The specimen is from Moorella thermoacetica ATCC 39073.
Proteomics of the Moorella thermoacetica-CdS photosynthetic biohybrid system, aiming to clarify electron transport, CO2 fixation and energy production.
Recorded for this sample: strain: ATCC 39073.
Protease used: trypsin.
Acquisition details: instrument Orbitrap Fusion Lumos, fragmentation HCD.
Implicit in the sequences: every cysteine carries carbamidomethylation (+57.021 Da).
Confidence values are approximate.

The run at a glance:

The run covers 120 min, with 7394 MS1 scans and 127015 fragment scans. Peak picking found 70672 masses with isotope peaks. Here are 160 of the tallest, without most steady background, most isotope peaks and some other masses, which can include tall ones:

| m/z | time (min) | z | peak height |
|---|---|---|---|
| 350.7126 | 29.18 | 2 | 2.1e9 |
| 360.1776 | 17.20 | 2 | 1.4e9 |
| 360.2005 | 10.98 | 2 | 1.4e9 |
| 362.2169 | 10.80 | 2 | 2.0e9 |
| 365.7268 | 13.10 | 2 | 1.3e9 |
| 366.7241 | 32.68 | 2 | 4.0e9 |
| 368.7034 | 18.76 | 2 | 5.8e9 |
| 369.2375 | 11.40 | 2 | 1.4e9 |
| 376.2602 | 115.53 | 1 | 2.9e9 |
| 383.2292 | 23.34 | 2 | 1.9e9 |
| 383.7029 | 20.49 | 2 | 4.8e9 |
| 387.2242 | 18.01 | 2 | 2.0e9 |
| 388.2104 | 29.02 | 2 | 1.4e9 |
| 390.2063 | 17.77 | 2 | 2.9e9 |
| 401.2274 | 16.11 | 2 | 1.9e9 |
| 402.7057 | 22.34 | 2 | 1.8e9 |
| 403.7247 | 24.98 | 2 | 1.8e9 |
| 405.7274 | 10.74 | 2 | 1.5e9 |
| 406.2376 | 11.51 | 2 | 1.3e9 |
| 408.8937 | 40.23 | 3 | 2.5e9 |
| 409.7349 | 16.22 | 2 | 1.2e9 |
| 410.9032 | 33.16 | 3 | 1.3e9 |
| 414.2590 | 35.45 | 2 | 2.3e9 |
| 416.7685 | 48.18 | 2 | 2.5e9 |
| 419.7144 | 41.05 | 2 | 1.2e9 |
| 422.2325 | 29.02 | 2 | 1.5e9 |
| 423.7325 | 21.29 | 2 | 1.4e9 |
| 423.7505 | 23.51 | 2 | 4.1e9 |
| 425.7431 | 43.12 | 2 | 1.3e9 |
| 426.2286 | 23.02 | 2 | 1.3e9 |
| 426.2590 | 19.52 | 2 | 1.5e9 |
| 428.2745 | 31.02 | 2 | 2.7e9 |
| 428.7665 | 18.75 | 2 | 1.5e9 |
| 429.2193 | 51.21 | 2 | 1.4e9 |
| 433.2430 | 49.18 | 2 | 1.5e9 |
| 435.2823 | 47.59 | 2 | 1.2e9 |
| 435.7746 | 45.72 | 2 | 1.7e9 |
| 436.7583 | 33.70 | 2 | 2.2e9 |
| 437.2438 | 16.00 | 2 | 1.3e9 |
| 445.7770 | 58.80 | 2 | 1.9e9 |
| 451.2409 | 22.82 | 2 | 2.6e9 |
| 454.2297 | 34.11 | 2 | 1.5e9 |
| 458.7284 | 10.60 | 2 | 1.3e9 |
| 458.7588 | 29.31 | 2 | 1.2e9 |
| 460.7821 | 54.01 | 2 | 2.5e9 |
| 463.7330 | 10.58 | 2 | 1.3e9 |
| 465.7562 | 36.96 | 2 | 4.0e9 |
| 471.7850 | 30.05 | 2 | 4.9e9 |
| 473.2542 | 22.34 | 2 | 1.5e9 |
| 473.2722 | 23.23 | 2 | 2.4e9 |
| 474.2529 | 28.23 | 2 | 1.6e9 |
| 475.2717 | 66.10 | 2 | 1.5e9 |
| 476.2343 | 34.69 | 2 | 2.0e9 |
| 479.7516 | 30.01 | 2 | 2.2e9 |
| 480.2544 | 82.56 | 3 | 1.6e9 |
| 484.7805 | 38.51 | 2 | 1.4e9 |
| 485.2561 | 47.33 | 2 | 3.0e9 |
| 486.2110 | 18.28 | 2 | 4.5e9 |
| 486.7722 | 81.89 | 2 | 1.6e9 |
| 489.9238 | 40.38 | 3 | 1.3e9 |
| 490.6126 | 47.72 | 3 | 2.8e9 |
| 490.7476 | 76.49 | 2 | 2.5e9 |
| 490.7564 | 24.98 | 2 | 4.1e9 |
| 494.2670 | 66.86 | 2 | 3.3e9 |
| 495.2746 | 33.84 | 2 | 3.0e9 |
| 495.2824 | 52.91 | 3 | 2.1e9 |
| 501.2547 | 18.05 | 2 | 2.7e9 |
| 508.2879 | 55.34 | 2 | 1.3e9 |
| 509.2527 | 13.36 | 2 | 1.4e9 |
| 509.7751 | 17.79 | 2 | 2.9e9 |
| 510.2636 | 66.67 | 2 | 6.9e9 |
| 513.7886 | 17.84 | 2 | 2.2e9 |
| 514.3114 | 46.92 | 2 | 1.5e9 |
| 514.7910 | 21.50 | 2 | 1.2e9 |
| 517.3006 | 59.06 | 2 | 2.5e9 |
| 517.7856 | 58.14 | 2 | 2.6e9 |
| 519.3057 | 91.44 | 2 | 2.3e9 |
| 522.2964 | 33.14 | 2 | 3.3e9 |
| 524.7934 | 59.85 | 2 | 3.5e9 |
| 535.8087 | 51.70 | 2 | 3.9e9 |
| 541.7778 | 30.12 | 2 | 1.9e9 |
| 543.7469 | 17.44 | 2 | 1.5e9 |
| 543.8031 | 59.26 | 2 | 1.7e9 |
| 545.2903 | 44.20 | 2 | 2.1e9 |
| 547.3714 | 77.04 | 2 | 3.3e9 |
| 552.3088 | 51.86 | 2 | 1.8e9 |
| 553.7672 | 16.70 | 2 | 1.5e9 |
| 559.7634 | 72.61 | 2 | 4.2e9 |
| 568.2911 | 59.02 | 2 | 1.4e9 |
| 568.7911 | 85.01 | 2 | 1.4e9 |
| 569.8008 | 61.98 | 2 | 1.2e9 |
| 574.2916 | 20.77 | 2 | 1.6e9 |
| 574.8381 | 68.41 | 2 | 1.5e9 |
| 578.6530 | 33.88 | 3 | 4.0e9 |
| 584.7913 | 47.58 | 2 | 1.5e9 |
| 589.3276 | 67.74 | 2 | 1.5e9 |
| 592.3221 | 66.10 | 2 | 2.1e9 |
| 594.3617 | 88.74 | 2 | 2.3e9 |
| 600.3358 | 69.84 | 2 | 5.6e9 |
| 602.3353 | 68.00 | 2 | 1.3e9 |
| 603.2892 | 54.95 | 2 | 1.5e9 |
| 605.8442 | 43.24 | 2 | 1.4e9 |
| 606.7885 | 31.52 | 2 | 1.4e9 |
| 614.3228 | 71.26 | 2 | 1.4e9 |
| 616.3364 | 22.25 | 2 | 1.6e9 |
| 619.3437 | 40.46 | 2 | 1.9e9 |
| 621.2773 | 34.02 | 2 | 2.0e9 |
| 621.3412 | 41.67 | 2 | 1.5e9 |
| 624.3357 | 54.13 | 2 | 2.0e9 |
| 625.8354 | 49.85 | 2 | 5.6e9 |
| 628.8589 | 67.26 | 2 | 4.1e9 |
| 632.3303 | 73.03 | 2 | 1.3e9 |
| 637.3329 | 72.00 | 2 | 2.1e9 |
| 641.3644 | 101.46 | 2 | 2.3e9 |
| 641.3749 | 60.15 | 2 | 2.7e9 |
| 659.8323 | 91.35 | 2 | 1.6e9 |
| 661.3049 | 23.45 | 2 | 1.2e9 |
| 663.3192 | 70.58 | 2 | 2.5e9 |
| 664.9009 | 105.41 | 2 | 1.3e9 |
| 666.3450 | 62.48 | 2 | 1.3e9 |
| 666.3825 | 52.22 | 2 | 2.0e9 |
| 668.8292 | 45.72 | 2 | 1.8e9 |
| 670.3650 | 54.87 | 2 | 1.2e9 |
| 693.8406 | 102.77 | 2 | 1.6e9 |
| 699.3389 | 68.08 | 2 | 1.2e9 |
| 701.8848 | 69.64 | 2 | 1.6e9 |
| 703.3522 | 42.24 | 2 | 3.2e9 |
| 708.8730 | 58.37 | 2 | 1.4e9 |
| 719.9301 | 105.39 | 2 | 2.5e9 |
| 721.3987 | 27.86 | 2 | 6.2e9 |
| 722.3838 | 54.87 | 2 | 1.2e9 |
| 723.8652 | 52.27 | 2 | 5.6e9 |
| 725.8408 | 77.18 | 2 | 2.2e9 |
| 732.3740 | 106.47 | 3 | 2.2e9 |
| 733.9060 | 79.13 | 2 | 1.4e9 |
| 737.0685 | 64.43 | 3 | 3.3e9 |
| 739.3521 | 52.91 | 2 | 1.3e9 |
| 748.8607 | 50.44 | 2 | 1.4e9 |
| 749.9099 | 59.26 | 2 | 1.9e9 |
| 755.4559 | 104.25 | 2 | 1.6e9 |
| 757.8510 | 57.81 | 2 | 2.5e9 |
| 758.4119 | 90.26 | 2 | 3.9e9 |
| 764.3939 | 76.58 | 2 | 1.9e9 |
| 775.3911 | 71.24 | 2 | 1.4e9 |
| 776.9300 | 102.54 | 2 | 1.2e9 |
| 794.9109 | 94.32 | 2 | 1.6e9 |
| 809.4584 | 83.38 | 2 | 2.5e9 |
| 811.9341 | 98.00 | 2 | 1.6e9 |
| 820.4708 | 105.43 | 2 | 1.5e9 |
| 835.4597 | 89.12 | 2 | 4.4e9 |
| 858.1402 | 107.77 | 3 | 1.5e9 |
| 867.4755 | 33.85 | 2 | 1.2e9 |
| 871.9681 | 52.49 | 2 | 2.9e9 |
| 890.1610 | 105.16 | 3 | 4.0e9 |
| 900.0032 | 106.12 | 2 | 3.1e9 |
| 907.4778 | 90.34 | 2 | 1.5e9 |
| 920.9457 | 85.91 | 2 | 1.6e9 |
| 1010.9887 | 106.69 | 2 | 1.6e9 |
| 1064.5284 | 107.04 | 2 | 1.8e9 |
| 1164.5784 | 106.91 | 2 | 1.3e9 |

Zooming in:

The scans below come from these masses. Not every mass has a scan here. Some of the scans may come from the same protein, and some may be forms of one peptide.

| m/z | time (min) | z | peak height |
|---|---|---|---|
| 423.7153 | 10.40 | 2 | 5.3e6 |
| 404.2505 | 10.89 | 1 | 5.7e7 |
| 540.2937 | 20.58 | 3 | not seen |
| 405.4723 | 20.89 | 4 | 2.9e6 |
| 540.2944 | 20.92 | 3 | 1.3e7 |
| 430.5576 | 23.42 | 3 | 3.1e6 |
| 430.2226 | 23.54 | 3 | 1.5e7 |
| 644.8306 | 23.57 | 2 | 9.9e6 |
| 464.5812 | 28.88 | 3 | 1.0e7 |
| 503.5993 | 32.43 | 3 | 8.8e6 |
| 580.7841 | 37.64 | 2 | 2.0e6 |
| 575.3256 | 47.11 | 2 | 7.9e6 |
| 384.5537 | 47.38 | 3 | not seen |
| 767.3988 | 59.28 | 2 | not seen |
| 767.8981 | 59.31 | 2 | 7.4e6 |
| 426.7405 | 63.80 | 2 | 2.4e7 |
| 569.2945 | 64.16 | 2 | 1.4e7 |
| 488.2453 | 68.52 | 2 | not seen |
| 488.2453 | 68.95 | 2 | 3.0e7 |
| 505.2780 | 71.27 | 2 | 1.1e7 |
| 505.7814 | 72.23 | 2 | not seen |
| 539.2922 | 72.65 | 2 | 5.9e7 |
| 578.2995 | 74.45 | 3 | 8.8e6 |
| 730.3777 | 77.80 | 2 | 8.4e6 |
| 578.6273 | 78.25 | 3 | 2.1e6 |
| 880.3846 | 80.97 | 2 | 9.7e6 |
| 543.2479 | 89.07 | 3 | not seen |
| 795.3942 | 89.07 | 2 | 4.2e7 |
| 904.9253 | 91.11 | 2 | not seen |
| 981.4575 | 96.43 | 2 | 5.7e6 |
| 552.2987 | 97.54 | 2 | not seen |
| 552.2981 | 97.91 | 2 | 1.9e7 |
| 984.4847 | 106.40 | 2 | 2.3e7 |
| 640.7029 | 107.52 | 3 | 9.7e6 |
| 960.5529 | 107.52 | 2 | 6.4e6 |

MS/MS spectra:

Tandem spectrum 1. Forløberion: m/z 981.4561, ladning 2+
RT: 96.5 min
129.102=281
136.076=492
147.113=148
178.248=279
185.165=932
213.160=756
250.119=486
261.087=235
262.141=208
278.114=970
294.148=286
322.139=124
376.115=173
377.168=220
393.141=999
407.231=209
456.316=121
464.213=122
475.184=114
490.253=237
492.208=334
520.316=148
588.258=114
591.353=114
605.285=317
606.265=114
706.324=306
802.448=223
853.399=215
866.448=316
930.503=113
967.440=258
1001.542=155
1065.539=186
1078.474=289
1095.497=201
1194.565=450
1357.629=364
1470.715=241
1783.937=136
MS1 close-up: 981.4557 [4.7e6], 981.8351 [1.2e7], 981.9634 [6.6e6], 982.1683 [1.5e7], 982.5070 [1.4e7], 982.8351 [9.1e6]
Assignments:
147.113: y1 +K
262.141: y2 +D
377.168: y3 +D
490.253: y4 +I
706.324: y6 +TD
853.399: y7 +F
967.440: y8 +N
1095.497: y9 +Q
1194.565: y10 +V
1470.715: y12 +LY
278.114: b2 +NY
393.141: b3 +D
492.208: b4 +V
605.285: b5 +L
1357.629: b11
129.102: y1-18
1078.474: y9-17
261.087: b2-17
376.115: b3-17
475.184: b4-17
588.258: b5-17
250.119: a2
464.213: a4
136.076: immonium Y
Possible identities:
* NYDVLYVQNFTDIDDK: 90%
Protein: Cysteine--tRNA ligase (cysS, Q2RFM3)
Probable second peptide in the scan: IVVGYTYDGKPVTAGDLEAQGSMALLM(+15.99)K (3+), giving b2 213.160, y2 294.148, y3 407.231, y4 520.316, y5 591.353, y8 866.448, y10 1065.539

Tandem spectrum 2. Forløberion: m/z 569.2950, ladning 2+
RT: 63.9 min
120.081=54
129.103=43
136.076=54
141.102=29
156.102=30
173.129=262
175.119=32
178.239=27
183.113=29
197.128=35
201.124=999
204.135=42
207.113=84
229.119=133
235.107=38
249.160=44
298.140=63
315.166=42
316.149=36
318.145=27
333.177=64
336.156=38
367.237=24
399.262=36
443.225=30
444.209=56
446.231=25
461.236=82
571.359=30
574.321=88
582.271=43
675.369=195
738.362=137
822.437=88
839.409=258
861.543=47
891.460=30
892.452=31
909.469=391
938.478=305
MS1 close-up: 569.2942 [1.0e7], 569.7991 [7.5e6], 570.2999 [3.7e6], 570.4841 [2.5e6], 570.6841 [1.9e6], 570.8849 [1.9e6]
Assignments: none
Possible identities: unidentified

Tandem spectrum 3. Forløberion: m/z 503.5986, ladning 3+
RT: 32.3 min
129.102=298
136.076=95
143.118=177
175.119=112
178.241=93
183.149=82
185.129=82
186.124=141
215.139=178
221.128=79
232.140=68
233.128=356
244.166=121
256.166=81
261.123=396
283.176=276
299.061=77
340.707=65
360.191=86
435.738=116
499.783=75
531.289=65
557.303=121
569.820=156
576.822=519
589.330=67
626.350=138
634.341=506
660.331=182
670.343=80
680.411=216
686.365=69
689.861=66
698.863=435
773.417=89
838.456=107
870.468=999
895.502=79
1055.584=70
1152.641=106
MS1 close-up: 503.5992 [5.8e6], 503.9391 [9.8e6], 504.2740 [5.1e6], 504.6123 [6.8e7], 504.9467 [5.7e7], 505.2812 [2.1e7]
Assignments:
175.119: y1 +R
838.456: y8
143.118: a2
Possible identities:
* GLSGEQVHVDAAAVR: 50%
* something else: 50%
Protein: NTP pyrophosphohydrolase MazG-like domain-containing protein (Moth_2388, Q2RFW9), if the peptide is right

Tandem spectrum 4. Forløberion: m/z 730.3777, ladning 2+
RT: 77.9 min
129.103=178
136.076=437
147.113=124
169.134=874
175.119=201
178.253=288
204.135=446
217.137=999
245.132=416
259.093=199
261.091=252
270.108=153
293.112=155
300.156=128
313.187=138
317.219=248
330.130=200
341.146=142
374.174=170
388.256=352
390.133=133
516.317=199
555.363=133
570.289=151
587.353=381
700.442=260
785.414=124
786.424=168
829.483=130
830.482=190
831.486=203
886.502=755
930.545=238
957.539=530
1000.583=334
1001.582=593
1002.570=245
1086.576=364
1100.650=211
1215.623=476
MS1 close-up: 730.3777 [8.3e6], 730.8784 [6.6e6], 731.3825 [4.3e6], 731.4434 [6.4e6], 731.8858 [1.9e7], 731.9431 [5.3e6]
Assignments:
147.113: y1 +K
204.135: y2 +G
317.219: y3 +I
388.256: y4 +A
516.317: y5 +Q
587.353: y6 +A
700.442: y7 +L
829.483: y8 +E
886.502: y9 +G
957.539: y10 +A
1086.576: y11 +E
1215.623: y12 +E
245.132: b2 +LM
374.174: b3 +E
129.103: y1-18
217.137: a2
259.093: EE internal
261.091: ME internal
300.156: GEL internal
313.187: LAQ internal
330.130: EEA internal
390.133: MEE internal
Possible identities:
* LMEEAGELAQAIGK: 99%
Protein: NTP pyrophosphohydrolase MazG-like domain-containing protein (Moth_2388, Q2RFW9)

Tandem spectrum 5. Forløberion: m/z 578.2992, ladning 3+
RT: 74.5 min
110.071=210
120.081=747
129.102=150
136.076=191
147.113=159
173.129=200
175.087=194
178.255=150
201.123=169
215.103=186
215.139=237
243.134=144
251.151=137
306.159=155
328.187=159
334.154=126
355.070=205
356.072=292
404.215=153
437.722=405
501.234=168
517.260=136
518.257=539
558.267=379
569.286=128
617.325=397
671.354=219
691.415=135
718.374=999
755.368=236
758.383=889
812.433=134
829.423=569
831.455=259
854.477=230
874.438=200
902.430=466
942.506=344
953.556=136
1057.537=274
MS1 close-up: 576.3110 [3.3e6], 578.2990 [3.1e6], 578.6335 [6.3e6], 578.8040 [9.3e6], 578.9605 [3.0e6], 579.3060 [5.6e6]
Assignments:
147.113: y1 +K
404.215: y3 +QE
518.257: y4 +N
617.325: y5 +V
718.374: y6 +T
831.455: y7 +I
334.154: b2 +FW
755.368: b6
902.430: b7 +F
129.102: y1-18
501.234: y4-17
306.159: a2
874.438: a7
173.129: TV-28 internal
201.123: TV internal
215.139: IT internal
251.151: LH internal
110.071: immonium H
120.081: immonium F
Possible identities:
* FWLHNGFITVNQEK: 99%
Protein: Cysteine--tRNA ligase (cysS, Q2RFM3)
Probable second peptide in the scan: VDLASLGYYR (2+), giving b2 215.103, b3 328.187, y4 558.267, y5 671.354, y6 758.383, y7 829.423, y8 942.506, y9 1057.537

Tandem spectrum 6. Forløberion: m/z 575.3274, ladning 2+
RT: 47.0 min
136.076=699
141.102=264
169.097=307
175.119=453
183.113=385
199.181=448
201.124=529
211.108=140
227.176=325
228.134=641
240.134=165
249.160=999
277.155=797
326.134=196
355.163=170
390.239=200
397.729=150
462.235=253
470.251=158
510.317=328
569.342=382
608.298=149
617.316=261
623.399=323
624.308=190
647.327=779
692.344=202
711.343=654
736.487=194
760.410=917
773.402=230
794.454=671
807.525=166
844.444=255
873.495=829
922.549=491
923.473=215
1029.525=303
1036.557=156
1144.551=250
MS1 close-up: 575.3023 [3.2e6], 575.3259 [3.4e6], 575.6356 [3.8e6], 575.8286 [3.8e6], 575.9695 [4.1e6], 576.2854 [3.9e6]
Assignments:
175.119: y1 +R
647.327: y5
760.410: y6 +L
873.495: y7 +L
1036.557: y8 +Y
277.155: b2 +LY
390.239: b3 +L
794.454: b7-18
397.729: b7-18^2
249.160: a2
199.181: LL-28 internal
227.176: LL internal
136.076: immonium Y
Possible identities:
* LYLLATHYR: 99%
Protein: Cysteine--tRNA ligase (cysS, Q2RFM3)
Probable second peptide in the scan: GAVIPAADGQAGVFHTGR (3+), giving b3 228.134, y4 470.251, y5 617.316, y7 773.402, y8 844.444, y10 1029.525, y11 1144.551

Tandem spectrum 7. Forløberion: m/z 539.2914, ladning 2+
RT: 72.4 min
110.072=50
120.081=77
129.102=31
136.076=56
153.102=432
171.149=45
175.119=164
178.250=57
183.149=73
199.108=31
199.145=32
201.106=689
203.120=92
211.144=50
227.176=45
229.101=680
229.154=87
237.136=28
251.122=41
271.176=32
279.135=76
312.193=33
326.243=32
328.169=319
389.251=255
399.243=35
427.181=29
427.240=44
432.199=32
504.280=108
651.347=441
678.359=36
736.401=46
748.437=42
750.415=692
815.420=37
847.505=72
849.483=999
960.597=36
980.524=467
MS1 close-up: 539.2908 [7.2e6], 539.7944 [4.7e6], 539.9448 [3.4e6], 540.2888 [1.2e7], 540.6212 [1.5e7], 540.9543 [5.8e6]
Assignments:
175.119: y1 +R
389.251: y3 +TL
504.280: y4 +D
651.347: y5 +F
750.415: y6 +V
849.483: y7 +V
980.524: y8 +M
229.101: b2 +PM
328.169: b3 +V
427.240: b4 +V
271.176: y2-17
201.106: a2
399.243: a4
171.149: VV-28 internal
199.145: VV internal
120.081: immonium F
Possible identities:
* PMVVFDTLR: 99%
Protein: Cysteine--tRNA ligase (cysS, Q2RFM3)

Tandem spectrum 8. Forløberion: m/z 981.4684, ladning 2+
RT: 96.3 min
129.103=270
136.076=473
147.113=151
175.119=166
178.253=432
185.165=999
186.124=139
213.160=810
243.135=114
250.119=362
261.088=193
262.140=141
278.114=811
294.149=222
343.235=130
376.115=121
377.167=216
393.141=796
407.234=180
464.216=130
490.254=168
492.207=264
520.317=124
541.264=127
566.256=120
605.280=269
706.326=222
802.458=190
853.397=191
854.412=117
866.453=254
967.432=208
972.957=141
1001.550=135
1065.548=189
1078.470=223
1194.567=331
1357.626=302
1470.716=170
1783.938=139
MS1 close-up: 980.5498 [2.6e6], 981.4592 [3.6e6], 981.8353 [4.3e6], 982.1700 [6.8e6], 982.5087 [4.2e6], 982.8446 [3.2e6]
Same precursor as scan 1 and at about the same time. Recurring here: scan 1's y2, y3, y4, y6, y7, y8, y10 and y12.
Assignments:
147.113: y1 +K
262.140: y2 +D
377.167: y3 +D
490.254: y4 +I
605.280: y5 +D
706.326: y6 +T
853.397: y7 +F
967.432: y8 +N
1194.567: y10 +VQ
1470.716: y12 +LY
278.114: b2 +NY
393.141: b3 +D
492.207: b4 +V
129.103: y1-18
1078.470: y9-17
261.088: b2-17
376.115: b3-17
250.119: a2
464.216: a4
972.957: precursor-17^2
136.076: immonium Y
Possible identities:
* NYDVLYVQNFTDIDDK: 90%
Protein: Cysteine--tRNA ligase (cysS, Q2RFM3)
Probable second peptide in the scan: IVVGYTYDGKPVTAGDLEAQGSMALLM(+15.99)K (3+), giving b2 213.160, y2 294.149, y3 407.234, y4 520.317, y8 866.453, y10 1065.548

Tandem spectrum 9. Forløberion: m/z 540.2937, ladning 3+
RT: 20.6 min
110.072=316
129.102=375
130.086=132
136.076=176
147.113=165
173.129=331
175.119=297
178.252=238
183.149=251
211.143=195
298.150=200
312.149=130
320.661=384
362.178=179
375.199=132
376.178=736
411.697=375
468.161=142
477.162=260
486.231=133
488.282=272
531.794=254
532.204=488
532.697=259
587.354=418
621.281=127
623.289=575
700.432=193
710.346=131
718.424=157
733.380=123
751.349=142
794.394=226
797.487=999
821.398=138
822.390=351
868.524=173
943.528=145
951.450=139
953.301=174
Assignments:
175.119: y1 +R
375.199: y3 +AE
488.282: y4 +I
587.354: y5 +V
700.432: y6 +L
797.487: y7 +P
868.524: y8 +A
486.231: b4
623.289: b5 +H
312.149: b5^2
751.349: b6 +Q
376.178: b6^2
822.390: b7 +A
411.697: b7^2
794.394: a7
183.149: PL-28 internal
211.143: PL internal
110.072: immonium H
Possible identities:
* AREEHQAPLVIAER: 99%
Protein: Cysteine--tRNA ligase (cysS, Q2RFM3)

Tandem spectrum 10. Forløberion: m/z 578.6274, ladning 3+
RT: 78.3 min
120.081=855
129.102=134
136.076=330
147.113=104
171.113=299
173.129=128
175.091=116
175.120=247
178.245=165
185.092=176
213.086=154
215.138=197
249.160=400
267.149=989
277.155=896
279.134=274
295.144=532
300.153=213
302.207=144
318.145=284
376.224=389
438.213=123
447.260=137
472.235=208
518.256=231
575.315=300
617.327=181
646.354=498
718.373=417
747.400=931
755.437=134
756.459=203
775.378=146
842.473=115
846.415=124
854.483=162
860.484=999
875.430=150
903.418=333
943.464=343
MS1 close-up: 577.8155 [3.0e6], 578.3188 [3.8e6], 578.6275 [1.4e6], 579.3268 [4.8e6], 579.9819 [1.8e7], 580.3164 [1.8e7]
Compared with scan 5, this peptide measures about 0.98 Da heavier. Recurring here: scan 5's y1, y4, y5 and y6. Shifted by that mass: that scan's b7 to 903.418.
Assignments:
147.113: y1 +K
518.256: y4 +NQE
617.327: y5 +V
718.373: y6 +T
903.418: b7
129.102: y1-18
120.081: immonium F
Possible identities:
* FWLHN(+0.98)GFITVNQEK: 80%
* something else: 20%
Protein: Cysteine--tRNA ligase (cysS, Q2RFM3), if the peptide is right

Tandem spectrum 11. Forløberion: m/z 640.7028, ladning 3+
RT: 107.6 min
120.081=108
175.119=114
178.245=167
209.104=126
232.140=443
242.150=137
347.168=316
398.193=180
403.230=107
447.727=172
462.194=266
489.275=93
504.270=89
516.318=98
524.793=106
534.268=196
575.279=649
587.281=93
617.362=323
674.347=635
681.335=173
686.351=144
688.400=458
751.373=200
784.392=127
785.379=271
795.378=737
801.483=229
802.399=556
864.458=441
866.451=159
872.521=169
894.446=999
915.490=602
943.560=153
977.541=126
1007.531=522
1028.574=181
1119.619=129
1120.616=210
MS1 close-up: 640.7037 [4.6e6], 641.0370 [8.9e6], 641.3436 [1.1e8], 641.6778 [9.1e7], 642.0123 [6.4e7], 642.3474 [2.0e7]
Assignments:
175.119: y1 +R
403.230: y3 +VE
516.318: y4 +L
617.362: y5 +T
688.400: y6 +A
801.483: y7 +I
872.521: y8 +A
943.560: y9 +A
751.373: b7
864.458: b8 +I
977.541: b9 +I
489.275: b9^2
524.793: b10^2 +A
1119.619: b11 +A
Possible identities:
* VSQHIDAIIAAIATLVER: 99%
Protein: Cysteine--tRNA ligase (cysS, Q2RFM3)
Probable second peptide in the scan: AHPDIFNVLLQVLDDGR (3+), giving b2 209.104, y2 232.140, y3 347.168, y4 462.194, b5 534.268, y5 575.279, y6 674.347, b6 681.335, b7 795.378, b8 894.446, y8 915.490, b9 1007.531, y9 1028.574, b10 1120.616

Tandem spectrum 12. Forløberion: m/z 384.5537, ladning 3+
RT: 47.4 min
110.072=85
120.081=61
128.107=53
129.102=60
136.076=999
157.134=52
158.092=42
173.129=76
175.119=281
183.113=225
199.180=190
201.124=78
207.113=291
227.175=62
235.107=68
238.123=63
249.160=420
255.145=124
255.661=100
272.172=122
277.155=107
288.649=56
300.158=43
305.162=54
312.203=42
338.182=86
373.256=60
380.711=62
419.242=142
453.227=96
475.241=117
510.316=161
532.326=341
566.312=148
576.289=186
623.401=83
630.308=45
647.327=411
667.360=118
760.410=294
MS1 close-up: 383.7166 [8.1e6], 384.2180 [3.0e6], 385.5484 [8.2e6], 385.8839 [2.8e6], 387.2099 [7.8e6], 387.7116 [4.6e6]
Assignments:
175.119: y1 +R
338.182: y2 +Y
475.241: y3 +H
238.123: y3^2
576.289: y4 +T
288.649: y4^2
647.327: y5 +A
760.410: y6 +L
380.711: y6^2
277.155: b2 +LY
158.092: y1-17
249.160: a2
199.180: LL-28 internal
227.175: LL internal
110.072: immonium H
136.076: immonium Y
Possible identities:
* LYLLATHYR as its M+2 isotope: 99%
Protein: Cysteine--tRNA ligase (cysS, Q2RFM3)

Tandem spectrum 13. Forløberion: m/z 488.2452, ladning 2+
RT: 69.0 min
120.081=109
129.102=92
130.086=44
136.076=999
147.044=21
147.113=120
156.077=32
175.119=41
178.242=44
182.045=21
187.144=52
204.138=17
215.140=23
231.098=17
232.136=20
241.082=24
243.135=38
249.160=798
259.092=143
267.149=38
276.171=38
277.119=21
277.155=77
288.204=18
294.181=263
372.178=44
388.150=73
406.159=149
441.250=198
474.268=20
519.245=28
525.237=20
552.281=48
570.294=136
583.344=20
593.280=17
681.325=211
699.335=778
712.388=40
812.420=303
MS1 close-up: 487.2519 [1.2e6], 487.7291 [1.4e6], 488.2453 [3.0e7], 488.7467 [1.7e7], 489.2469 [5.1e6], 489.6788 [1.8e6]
Assignments:
147.113: y1 +K
294.181: y2 +F
441.250: y3 +F
570.294: y4 +E
699.335: y5 +E
812.420: y6 +I
277.155: b2 +YI
129.102: y1-18
130.086: y1-17
276.171: y2-18
552.281: y4-18
681.325: y5-18
249.160: a2
215.140: IE-28 internal
231.098: EE-28 internal
241.082: EE-18 internal
243.135: IE internal
259.092: EE internal
277.119: EF internal
372.178: IEE internal
388.150: EEF-18 internal
406.159: EEF internal
519.245: IEEF internal
120.081: immonium F
136.076: immonium Y
Possible identities:
* YIEEFFK: 99%
Protein: Cysteine--tRNA ligase (cysS, Q2RFM3)

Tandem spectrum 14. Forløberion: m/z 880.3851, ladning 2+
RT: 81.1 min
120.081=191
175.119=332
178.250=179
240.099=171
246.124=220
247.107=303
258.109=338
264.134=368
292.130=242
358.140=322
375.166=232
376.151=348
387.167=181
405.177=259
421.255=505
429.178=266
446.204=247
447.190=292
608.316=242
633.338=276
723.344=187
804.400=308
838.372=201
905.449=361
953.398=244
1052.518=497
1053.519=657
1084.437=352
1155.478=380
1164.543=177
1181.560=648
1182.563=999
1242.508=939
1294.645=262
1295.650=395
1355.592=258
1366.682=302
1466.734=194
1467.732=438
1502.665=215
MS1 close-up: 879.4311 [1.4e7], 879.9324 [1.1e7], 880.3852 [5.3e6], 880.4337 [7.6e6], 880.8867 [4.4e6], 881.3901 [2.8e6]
Assignments:
175.119: y1 +R
608.316: y5
723.344: y6 +D
838.372: y7 +D
953.398: y8 +D
1084.437: y9 +M
1155.478: y10 +A
1242.508: y11 +S
1355.592: y12 +I
1502.665: y13 +F
258.109: b2 +QE
405.177: b3 +F
240.099: b2-18
387.167: b3-18
120.081: immonium F
Possible identities:
* QEFISAMDDDFNTAR: 99%
Protein: Cysteine--tRNA ligase (cysS, Q2RFM3)
Probable second peptide in the scan: QYTAIEFTGNPDFVR (2+), giving b2 292.130, y3 421.255, y5 633.338, y7 804.400, y8 905.449, y9 1052.518, y10 1181.560, y11 1294.645, y13 1466.734

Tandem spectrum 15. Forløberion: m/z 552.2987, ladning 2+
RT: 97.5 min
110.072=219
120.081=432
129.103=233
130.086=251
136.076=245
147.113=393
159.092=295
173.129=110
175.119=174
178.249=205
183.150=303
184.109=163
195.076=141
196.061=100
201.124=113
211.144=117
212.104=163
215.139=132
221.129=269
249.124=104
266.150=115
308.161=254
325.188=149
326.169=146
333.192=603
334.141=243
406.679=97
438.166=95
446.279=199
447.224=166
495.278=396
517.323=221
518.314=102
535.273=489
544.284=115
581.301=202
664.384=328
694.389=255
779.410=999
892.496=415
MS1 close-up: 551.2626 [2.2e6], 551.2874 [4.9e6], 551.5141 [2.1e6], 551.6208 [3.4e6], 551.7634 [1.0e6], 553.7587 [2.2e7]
Assignments:
147.113: y1 +K
333.192: y2 +W
446.279: y3 +L
664.384: y5 +FA
779.410: y6 +D
892.496: y7 +L
495.278: y8^2 +P
212.104: b2 +NP
325.188: b3 +L
129.103: y1-18
130.086: y1-17
195.076: b2-17
308.161: b3-17
184.109: a2
183.150: PL-28 internal
211.144: PL internal
334.141: DFA internal
447.224: LDFA internal
120.081: immonium F
159.092: immonium W
Possible identities:
* NPLDFALWK: 99%
Protein: Cysteine--tRNA ligase (cysS, Q2RFM3)

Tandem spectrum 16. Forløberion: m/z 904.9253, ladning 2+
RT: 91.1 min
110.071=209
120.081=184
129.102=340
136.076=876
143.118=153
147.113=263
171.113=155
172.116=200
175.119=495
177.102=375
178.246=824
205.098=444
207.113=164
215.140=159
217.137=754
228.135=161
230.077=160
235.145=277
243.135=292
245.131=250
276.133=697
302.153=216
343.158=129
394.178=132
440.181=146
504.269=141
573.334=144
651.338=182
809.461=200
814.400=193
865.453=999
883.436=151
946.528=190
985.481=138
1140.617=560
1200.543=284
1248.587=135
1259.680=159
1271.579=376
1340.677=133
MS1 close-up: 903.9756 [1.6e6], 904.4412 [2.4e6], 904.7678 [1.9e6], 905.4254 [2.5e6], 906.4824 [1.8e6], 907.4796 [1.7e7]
Assignments:
147.113: y1 +K
504.269: y4 +EVE
651.338: y5 +F
814.400: y6 +Y
1200.543: y10
1271.579: y11 +A
205.098: b2 +GF
276.133: b3 +A
129.102: y1-18
177.102: a2
440.181: YFE internal
120.081: immonium F
136.076: immonium Y
Possible identities:
* GFAYVADGDVYFEVEK: 99%
Protein: Cysteine--tRNA ligase (cysS, Q2RFM3)

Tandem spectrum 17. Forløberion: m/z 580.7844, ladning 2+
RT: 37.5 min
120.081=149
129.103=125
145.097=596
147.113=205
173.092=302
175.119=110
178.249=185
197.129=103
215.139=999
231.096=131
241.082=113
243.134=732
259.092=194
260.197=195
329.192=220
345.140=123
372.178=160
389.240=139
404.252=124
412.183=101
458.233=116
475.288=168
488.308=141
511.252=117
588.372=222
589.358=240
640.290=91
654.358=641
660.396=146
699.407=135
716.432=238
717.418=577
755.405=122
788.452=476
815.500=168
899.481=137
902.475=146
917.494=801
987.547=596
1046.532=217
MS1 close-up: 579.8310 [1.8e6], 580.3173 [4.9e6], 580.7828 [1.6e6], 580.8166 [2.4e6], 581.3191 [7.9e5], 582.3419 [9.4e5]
Assignments:
175.119: y1 +R
329.192: y3 +PG
458.233: y4 +E
654.358: y6 +PV
755.405: y7 +T
902.475: y8 +F
259.092: b2 +EE
241.082: b2-18
231.096: a2
120.081: immonium F
Possible identities:
* EEFTPVEPGR: 99%
Protein: Cysteine--tRNA ligase (cysS, Q2RFM3)
Probable second peptide in the scan: LEEAGATVEIK (2+), giving y1 147.113, b2 243.134, y2 260.197, b3 372.178, y3 389.240, y4 488.308, y5 589.358, y6 660.396, y7 717.418, y8 788.452, y9 917.494, y10 1046.532

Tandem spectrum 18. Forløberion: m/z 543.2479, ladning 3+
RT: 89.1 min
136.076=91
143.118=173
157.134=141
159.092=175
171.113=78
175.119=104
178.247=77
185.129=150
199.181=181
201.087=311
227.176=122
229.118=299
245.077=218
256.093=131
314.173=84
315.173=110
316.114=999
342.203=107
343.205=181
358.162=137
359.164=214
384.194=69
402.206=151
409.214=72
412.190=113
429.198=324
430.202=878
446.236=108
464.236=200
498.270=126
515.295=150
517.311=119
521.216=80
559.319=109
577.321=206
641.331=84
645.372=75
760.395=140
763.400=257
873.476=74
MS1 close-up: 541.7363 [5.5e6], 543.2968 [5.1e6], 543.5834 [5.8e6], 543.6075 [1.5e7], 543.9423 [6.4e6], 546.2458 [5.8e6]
Assignments:
175.119: y1 +R
446.236: y4 +AAE
559.319: y5 +L
Possible identities:
* SPIDFDDAGLLAAER and a calcium ion in place of two protons (+37.947 Da), position not fixed by the fragments: 40%
* something else: 60%
Protein: Cysteine--tRNA ligase (cysS, Q2RFM3), if the peptide is right

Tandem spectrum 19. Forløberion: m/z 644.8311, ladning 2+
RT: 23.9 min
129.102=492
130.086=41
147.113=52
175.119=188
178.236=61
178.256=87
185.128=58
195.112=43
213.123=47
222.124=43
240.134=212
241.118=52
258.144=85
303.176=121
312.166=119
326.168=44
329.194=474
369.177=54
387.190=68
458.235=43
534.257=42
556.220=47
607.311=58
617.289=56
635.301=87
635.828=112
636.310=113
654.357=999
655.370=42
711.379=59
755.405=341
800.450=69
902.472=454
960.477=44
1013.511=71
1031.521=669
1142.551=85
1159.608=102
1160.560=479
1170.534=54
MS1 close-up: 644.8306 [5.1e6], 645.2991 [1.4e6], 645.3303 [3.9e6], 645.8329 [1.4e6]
Compared with scan 17, the neutral mass is about 128.09 Da heavier. Shared peaks include that scan's y1, y3, y4, y6, y7 and y8. Moved by the same mass: that scan's b2 to 387.190 (b3 here).
Assignments:
175.119: y1 +R
329.194: y3 +PG
458.235: y4 +E
654.357: y6 +PV
755.405: y7 +T
902.472: y8 +F
1031.521: y9 +E
1160.560: y10 +E
258.144: b2 +KE
387.190: b3 +E
534.257: b4 +F
635.301: b5 +T
960.477: b8 +PVE
312.166: y3-17
1013.511: y9-18
1142.551: y10-18
240.134: b2-18
241.118: b2-17
369.177: b3-18
617.289: b5-18
607.311: a5
635.828: precursor-18^2
Possible identities:
* KEEFTPVEPGR: 99%
Protein: Cysteine--tRNA ligase (cysS, Q2RFM3)

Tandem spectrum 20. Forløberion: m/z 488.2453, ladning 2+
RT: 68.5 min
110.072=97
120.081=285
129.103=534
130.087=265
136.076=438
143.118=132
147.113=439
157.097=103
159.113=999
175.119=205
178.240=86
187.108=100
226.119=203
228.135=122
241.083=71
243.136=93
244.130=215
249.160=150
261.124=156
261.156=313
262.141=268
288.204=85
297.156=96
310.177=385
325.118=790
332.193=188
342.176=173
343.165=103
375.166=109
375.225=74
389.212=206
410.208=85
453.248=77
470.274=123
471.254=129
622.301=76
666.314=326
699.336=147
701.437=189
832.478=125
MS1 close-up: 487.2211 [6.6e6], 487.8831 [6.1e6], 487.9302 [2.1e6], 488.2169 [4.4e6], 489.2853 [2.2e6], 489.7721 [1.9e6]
Assignments:
147.113: y1 +K
699.336: y5
129.103: y1-18
130.087: y1-17
249.160: a2
120.081: immonium F
136.076: immonium Y
Possible identities:
* YIEEFFK: 90%
Protein: Cysteine--tRNA ligase (cysS, Q2RFM3)

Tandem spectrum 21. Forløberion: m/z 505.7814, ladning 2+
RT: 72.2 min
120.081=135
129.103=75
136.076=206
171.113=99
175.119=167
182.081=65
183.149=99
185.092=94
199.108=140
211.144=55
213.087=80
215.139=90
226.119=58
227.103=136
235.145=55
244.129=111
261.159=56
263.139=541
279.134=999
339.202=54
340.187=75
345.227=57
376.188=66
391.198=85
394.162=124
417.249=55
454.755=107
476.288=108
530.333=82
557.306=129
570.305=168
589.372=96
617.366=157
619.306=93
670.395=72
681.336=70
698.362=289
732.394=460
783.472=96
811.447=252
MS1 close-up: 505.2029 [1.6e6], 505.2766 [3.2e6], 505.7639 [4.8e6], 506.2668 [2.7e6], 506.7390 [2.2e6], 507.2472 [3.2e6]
Assignments:
175.119: y1 +R
570.305: y4 +TFF
698.362: y5 +Q
811.447: y6 +L
454.755: y7^2 +P
199.108: b2 +TP
681.336: y5-17
171.113: a2
339.202: PLQ internal
120.081: immonium F
Possible identities:
* TPLQTFFR as its M+1 isotope: 99%
Protein: Molybdenum transport system permease (Moth_1823, Q2RHG6)

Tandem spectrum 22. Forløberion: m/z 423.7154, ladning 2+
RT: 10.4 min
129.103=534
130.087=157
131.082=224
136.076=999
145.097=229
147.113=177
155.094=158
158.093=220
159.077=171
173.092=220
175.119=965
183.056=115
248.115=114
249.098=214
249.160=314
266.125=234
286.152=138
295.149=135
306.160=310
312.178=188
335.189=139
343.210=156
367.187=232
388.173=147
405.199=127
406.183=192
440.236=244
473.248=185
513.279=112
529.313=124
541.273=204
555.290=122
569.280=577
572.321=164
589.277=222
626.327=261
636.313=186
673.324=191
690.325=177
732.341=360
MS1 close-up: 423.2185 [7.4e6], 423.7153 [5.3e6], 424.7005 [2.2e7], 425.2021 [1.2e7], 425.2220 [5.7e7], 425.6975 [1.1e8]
Assignments:
175.119: y1 +R
306.160: y2 +M
589.277: y5 +PGE
690.325: y6 +T
541.273: b5
158.093: y1-17
513.279: a5
Possible identities:
* RTPGEMR: 99%
Protein: Cysteine--tRNA ligase (cysS, Q2RFM3)

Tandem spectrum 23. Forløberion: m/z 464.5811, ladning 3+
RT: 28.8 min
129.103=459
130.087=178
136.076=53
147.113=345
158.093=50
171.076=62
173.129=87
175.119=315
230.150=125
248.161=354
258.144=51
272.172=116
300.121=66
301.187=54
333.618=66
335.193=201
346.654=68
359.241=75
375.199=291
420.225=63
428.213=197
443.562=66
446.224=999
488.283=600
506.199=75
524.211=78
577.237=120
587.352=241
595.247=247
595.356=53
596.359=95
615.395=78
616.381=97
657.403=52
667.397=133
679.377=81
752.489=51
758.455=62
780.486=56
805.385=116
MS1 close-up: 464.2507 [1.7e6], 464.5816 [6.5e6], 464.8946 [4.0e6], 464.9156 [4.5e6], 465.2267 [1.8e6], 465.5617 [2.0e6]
Against scan 9, the neutral mass is about 227.14 Da lighter. Shared peaks include that scan's y1, y3, y4 and y5. Shifted by that mass: scan 9's b6 to 524.211 (b4 here), b7 to 595.247 (b5 here).
Assignments:
175.119: y1 +R
375.199: y3 +AE
488.283: y4 +I
587.352: y5 +V
524.211: b4
595.247: b5 +A
346.654: b6^2 +P
805.385: b7 +L
158.093: y1-17
506.199: b4-18
577.237: b5-18
Possible identities:
* EEHQAPLVIAER: 99%
Protein: Cysteine--tRNA ligase (cysS, Q2RFM3)

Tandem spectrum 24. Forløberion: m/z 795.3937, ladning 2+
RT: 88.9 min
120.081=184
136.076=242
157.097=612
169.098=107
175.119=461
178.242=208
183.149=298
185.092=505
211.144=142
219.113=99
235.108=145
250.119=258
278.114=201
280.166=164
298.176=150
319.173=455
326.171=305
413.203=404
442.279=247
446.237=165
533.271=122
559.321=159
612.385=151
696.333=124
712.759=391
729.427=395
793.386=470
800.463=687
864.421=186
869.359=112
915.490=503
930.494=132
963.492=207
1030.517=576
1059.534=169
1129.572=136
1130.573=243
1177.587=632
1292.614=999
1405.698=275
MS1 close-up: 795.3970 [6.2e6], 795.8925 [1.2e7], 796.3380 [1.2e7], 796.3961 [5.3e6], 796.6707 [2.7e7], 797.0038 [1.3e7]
Assignments:
175.119: y1 +R
446.237: y4 +AAE
559.321: y5 +L
729.427: y7 +GL
800.463: y8 +A
915.490: y9 +D
1030.517: y10 +D
1177.587: y11 +F
1292.614: y12 +D
1405.698: y13 +I
185.092: b2 +SP
298.176: b3 +I
413.203: b4 +D
280.166: b3-18
157.097: a2
183.149: PI-28 internal
211.144: PI internal
326.171: PID internal
120.081: immonium F
Possible identities:
* SPIDFDDAGLLAAER: 99%
Protein: Cysteine--tRNA ligase (cysS, Q2RFM3)

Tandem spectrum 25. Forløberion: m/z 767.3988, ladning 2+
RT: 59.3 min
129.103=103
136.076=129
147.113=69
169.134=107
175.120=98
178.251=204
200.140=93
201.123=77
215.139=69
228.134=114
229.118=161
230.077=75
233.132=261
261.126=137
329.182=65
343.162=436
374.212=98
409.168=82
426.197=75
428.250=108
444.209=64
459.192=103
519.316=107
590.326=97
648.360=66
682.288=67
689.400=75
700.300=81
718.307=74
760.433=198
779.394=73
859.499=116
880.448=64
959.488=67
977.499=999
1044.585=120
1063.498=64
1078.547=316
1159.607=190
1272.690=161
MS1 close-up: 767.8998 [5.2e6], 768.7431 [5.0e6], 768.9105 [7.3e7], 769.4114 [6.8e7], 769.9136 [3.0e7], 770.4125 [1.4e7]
Assignments:
147.113: y1 +K
519.316: y5
648.360: y6 +E
779.394: y7 +M
880.448: y8 +T
977.499: y9 +P
1078.547: y10 +T
229.118: b2 +LD
343.162: b3 +N
129.103: y1-18
959.488: y9-18
201.123: a2
200.140: NL-28 internal
215.139: LT internal
228.134: NL internal
230.077: DN internal
329.182: NLT internal
444.209: DNLT internal
459.192: PTME internal
Possible identities:
* LDNLTPTMESTALK: 99%
Protein: NTP pyrophosphohydrolase MazG-like domain-containing protein (Moth_2388, Q2RFW9)

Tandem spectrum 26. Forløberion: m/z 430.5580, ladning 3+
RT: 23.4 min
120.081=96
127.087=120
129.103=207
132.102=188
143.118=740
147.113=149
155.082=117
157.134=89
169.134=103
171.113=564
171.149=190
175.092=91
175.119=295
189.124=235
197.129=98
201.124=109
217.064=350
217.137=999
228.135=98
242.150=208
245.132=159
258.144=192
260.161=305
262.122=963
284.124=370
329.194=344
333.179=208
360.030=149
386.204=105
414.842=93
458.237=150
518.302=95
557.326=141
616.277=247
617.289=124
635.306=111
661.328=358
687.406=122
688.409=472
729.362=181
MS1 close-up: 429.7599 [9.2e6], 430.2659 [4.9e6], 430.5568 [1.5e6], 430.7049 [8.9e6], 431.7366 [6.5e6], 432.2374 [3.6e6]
Assignments:
175.119: y1 +R
329.194: y3 +PG
458.237: y4 +E
258.144: b2 +KE
635.306: b5 +EFT
617.289: b5-18
120.081: immonium F
Possible identities:
* KEEFTPVEPGR as its M+1 isotope: 80%
* something else: 20%
Protein: Cysteine--tRNA ligase (cysS, Q2RFM3), if the peptide is right

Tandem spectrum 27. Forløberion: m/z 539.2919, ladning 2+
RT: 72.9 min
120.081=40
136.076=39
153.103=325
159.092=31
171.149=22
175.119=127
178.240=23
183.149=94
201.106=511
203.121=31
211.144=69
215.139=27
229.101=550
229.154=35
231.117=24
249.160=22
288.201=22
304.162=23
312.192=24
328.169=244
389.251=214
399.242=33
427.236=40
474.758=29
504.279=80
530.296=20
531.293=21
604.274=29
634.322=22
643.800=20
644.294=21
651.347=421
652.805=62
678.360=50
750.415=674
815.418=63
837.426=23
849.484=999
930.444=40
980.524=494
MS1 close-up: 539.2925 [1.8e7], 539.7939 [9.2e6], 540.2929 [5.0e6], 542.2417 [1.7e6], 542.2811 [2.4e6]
Same precursor as scan 7 and at about the same time. Recurring here: that scan's b4, y1, y3, y4, y5, y6, y7 and y8.
Assignments:
175.119: y1 +R
288.201: y2 +L
389.251: y3 +T
504.279: y4 +D
651.347: y5 +F
750.415: y6 +V
849.484: y7 +V
980.524: y8 +M
229.101: b2 +PM
328.169: b3 +V
427.236: b4 +V
634.322: y5-17
201.106: a2
399.242: a4
203.121: MV-28 internal
215.139: TL internal
231.117: MV internal
120.081: immonium F
Possible identities:
* PMVVFDTLR: 99%
Protein: Cysteine--tRNA ligase (cysS, Q2RFM3)

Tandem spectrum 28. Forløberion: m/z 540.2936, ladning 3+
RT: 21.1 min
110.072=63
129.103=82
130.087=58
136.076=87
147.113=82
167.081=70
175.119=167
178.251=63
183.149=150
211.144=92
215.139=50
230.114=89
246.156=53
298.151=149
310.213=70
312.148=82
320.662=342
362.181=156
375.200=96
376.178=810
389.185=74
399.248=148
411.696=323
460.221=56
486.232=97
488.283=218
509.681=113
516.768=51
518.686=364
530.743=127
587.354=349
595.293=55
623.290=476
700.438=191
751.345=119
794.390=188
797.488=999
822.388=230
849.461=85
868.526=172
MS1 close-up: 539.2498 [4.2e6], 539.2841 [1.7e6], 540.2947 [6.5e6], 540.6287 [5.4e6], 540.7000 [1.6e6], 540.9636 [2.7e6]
Same precursor as scan 9 and at about the same time. Recurring here: scan 9's b7^2, y1, y3, y4, y5, y6, y7 and y8.
Assignments:
175.119: y1 +R
375.200: y3 +AE
488.283: y4 +I
587.354: y5 +V
700.438: y6 +L
797.488: y7 +P
399.248: y7^2
868.526: y8 +A
486.232: b4
623.290: b5 +H
312.148: b5^2
751.345: b6 +Q
376.178: b6^2
822.388: b7 +A
411.696: b7^2
460.221: b8^2 +P
516.768: b9^2 +L
595.293: a5
794.390: a7
183.149: PL-28 internal
211.144: PL internal
310.213: PLV internal
110.072: immonium H
Possible identities:
* AREEHQAPLVIAER: 99%
Protein: Cysteine--tRNA ligase (cysS, Q2RFM3)

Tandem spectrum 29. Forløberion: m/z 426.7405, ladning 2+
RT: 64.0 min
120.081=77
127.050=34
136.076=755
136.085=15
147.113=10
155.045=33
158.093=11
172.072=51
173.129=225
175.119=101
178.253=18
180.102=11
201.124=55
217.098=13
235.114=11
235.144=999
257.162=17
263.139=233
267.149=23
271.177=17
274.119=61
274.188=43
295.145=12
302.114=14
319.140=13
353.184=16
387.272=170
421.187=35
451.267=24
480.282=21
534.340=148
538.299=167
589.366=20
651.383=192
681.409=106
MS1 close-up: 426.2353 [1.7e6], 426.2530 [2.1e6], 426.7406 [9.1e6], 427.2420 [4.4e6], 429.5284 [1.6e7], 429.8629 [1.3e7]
Assignments:
175.119: y1 +R
274.188: y2 +V
387.272: y3 +L
534.340: y4 +F
681.409: y5 +F
172.072: b2 +GN
319.140: b3 +F
158.093: y1-17
257.162: y2-17
155.045: b2-17
302.114: b3-17
120.081: immonium F
Possible identities:
* GNFFLVR: 99%
Protein: Cysteine--tRNA ligase (cysS, Q2RFM3)

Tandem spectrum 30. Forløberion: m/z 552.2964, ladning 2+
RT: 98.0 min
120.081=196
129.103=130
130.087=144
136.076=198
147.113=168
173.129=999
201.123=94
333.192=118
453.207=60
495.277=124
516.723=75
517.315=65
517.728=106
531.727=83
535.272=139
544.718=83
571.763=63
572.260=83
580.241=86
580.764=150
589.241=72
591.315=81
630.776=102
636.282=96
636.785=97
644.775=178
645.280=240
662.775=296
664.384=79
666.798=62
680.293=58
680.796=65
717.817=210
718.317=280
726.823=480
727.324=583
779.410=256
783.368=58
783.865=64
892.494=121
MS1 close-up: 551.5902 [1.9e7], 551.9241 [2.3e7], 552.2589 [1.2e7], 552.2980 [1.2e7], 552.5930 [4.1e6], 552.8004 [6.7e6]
The same precursor as scan 15 and at about the same time. Recurring here: that scan's y1, y2, y5, y6, y7 and y8^2.
Assignments:
147.113: y1 +K
333.192: y2 +W
517.315: y4 +AL
664.384: y5 +F
779.410: y6 +D
892.494: y7 +L
495.277: y8^2 +P
129.103: y1-18
130.087: y1-17
120.081: immonium F
Possible identities:
* NPLDFALWK: 99%
Protein: Cysteine--tRNA ligase (cysS, Q2RFM3)

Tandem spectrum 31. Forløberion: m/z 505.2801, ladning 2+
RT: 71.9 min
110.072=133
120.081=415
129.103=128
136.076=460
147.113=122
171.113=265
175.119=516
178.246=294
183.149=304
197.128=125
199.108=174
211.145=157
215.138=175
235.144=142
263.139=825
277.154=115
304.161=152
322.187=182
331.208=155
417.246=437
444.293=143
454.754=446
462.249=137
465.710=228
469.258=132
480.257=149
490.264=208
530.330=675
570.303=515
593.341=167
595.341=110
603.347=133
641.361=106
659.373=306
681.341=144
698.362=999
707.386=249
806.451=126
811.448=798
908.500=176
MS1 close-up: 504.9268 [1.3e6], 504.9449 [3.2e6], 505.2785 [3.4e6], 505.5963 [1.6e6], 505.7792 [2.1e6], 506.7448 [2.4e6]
Assignments:
175.119: y1 +R
322.187: y2 +F
469.258: y3 +F
570.303: y4 +T
698.362: y5 +Q
811.448: y6 +L
908.500: y7 +P
454.754: y7^2
199.108: b2 +TP
681.341: y5-17
171.113: a2
183.149: PL-28 internal
211.145: PL internal
490.264: LQTF internal
120.081: immonium F
Possible identities:
* TPLQTFFR: 99%
Protein: Molybdenum transport system permease (Moth_1823, Q2RHG6)

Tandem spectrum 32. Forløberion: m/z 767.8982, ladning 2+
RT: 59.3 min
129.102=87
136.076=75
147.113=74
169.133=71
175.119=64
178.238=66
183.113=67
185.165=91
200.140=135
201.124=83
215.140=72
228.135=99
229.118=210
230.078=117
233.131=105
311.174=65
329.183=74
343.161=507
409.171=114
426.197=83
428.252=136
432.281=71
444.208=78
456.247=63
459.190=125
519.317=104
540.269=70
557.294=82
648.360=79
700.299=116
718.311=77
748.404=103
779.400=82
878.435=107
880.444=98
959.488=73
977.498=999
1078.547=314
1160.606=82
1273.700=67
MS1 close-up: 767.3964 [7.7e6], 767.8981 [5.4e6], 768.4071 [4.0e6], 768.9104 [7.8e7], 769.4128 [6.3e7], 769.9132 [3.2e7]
Assignments:
147.113: y1 +K
432.281: y4 +TAL
519.317: y5 +S
648.360: y6 +E
779.400: y7 +M
880.444: y8 +T
977.498: y9 +P
1078.547: y10 +T
229.118: b2 +LD
343.161: b3 +N
456.247: b4 +L
557.294: b5 +T
129.102: y1-18
959.488: y9-18
540.269: b5-17
201.124: a2
428.252: a4
200.140: NL-28 internal
215.140: LT internal
228.135: NL internal
230.078: DN internal
311.174: NLT-18 internal
329.183: NLT internal
444.208: DNLT internal
459.190: PTME internal
Possible identities:
* LDNLTPTMESTALK as its M+1 isotope: 99%
Protein: NTP pyrophosphohydrolase MazG-like domain-containing protein (Moth_2388, Q2RFW9)

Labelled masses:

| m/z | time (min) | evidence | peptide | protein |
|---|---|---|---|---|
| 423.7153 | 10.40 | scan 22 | RTPGEMR | cysS |
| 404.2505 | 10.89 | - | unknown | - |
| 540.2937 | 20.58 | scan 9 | AREEHQAPLVIAER | cysS |
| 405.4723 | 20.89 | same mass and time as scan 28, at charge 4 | AREEHQAPLVIAER | cysS |
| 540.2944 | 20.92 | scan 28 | AREEHQAPLVIAER | cysS |
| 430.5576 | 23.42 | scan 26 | KEEFTPVEPGR as its M+1 isotope (uncertain) | cysS, if the peptide is right |
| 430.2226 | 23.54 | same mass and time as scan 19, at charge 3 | KEEFTPVEPGR | cysS |
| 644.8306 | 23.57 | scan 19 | KEEFTPVEPGR | cysS |
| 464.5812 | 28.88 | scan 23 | EEHQAPLVIAER | cysS |
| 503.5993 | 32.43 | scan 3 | GLSGEQVHVDAAAVR (only a guess) | NTP pyrophosphohydrolase MazG-like domain-containing protein (Q2RFW9), if the peptide is right |
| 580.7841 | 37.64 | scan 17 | EEFTPVEPGR | cysS |
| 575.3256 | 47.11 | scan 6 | LYLLATHYR | cysS |
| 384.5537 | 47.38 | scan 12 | LYLLATHYR as its M+2 isotope | cysS |
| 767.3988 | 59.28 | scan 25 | LDNLTPTMESTALK | NTP pyrophosphohydrolase MazG-like domain-containing protein (Q2RFW9) |
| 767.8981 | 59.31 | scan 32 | LDNLTPTMESTALK as its M+1 isotope | NTP pyrophosphohydrolase MazG-like domain-containing protein (Q2RFW9) |
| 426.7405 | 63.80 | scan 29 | GNFFLVR | cysS |
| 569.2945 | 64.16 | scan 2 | unknown | - |
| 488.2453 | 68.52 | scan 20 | YIEEFFK | cysS |
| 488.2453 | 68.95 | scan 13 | YIEEFFK | cysS |
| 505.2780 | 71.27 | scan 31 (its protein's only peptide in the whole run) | TPLQTFFR | Molybdenum transport system permease (Q2RHG6) (rests on one peptide) |
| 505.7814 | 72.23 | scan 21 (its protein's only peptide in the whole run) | TPLQTFFR as its M+1 isotope | Molybdenum transport system permease (Q2RHG6) (rests on one peptide) |
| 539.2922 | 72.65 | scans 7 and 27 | PMVVFDTLR | cysS |
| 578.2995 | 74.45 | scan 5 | FWLHNGFITVNQEK | cysS |
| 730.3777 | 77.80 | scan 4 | LMEEAGELAQAIGK | NTP pyrophosphohydrolase MazG-like domain-containing protein (Q2RFW9) |
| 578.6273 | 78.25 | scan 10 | FWLHN(+0.98)GFITVNQEK (uncertain) | cysS, if the peptide is right |
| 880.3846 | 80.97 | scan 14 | QEFISAMDDDFNTAR | cysS |
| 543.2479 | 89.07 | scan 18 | SPIDFDDAGLLAAER and a calcium ion in place of two protons (+37.947 Da), position not fixed by the fragments (only a guess) | cysS, if the peptide is right |
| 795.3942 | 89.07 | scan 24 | SPIDFDDAGLLAAER | cysS |
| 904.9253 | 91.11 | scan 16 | GFAYVADGDVYFEVEK | cysS |
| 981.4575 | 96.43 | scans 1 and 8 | NYDVLYVQNFTDIDDK | cysS |
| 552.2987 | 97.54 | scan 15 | NPLDFALWK | cysS |
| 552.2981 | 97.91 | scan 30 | NPLDFALWK | cysS |
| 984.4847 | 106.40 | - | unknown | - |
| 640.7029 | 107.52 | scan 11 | VSQHIDAIIAAIATLVER | cysS |
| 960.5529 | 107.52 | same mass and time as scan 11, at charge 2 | VSQHIDAIIAAIATLVER | cysS |

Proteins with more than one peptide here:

- Scans 1, 5, 6, 7, 8, 9, 11, 12, 13, 14, 15, 16, 17, 19, 20, 22, 23, 24, 27, 28, 29 and 30: 16 peptides of Cysteine--tRNA ligase (cysS, Q2RFM3). These scans cover residues 11-21, 42-50, 57-72, 77-97, 113-146, 156-162, 175-183, 251-264, 270-276, 289-312 and 356-370 of its 476 residues. Scans 10, 18 and 26 may belong here too.
- Scans 4, 25 and 32: 2 peptides of NTP pyrophosphohydrolase MazG-like domain-containing protein (Moth_2388, Q2RFW9). These scans cover residues 11-38 of its 102 residues. Scan 3 may belong here too.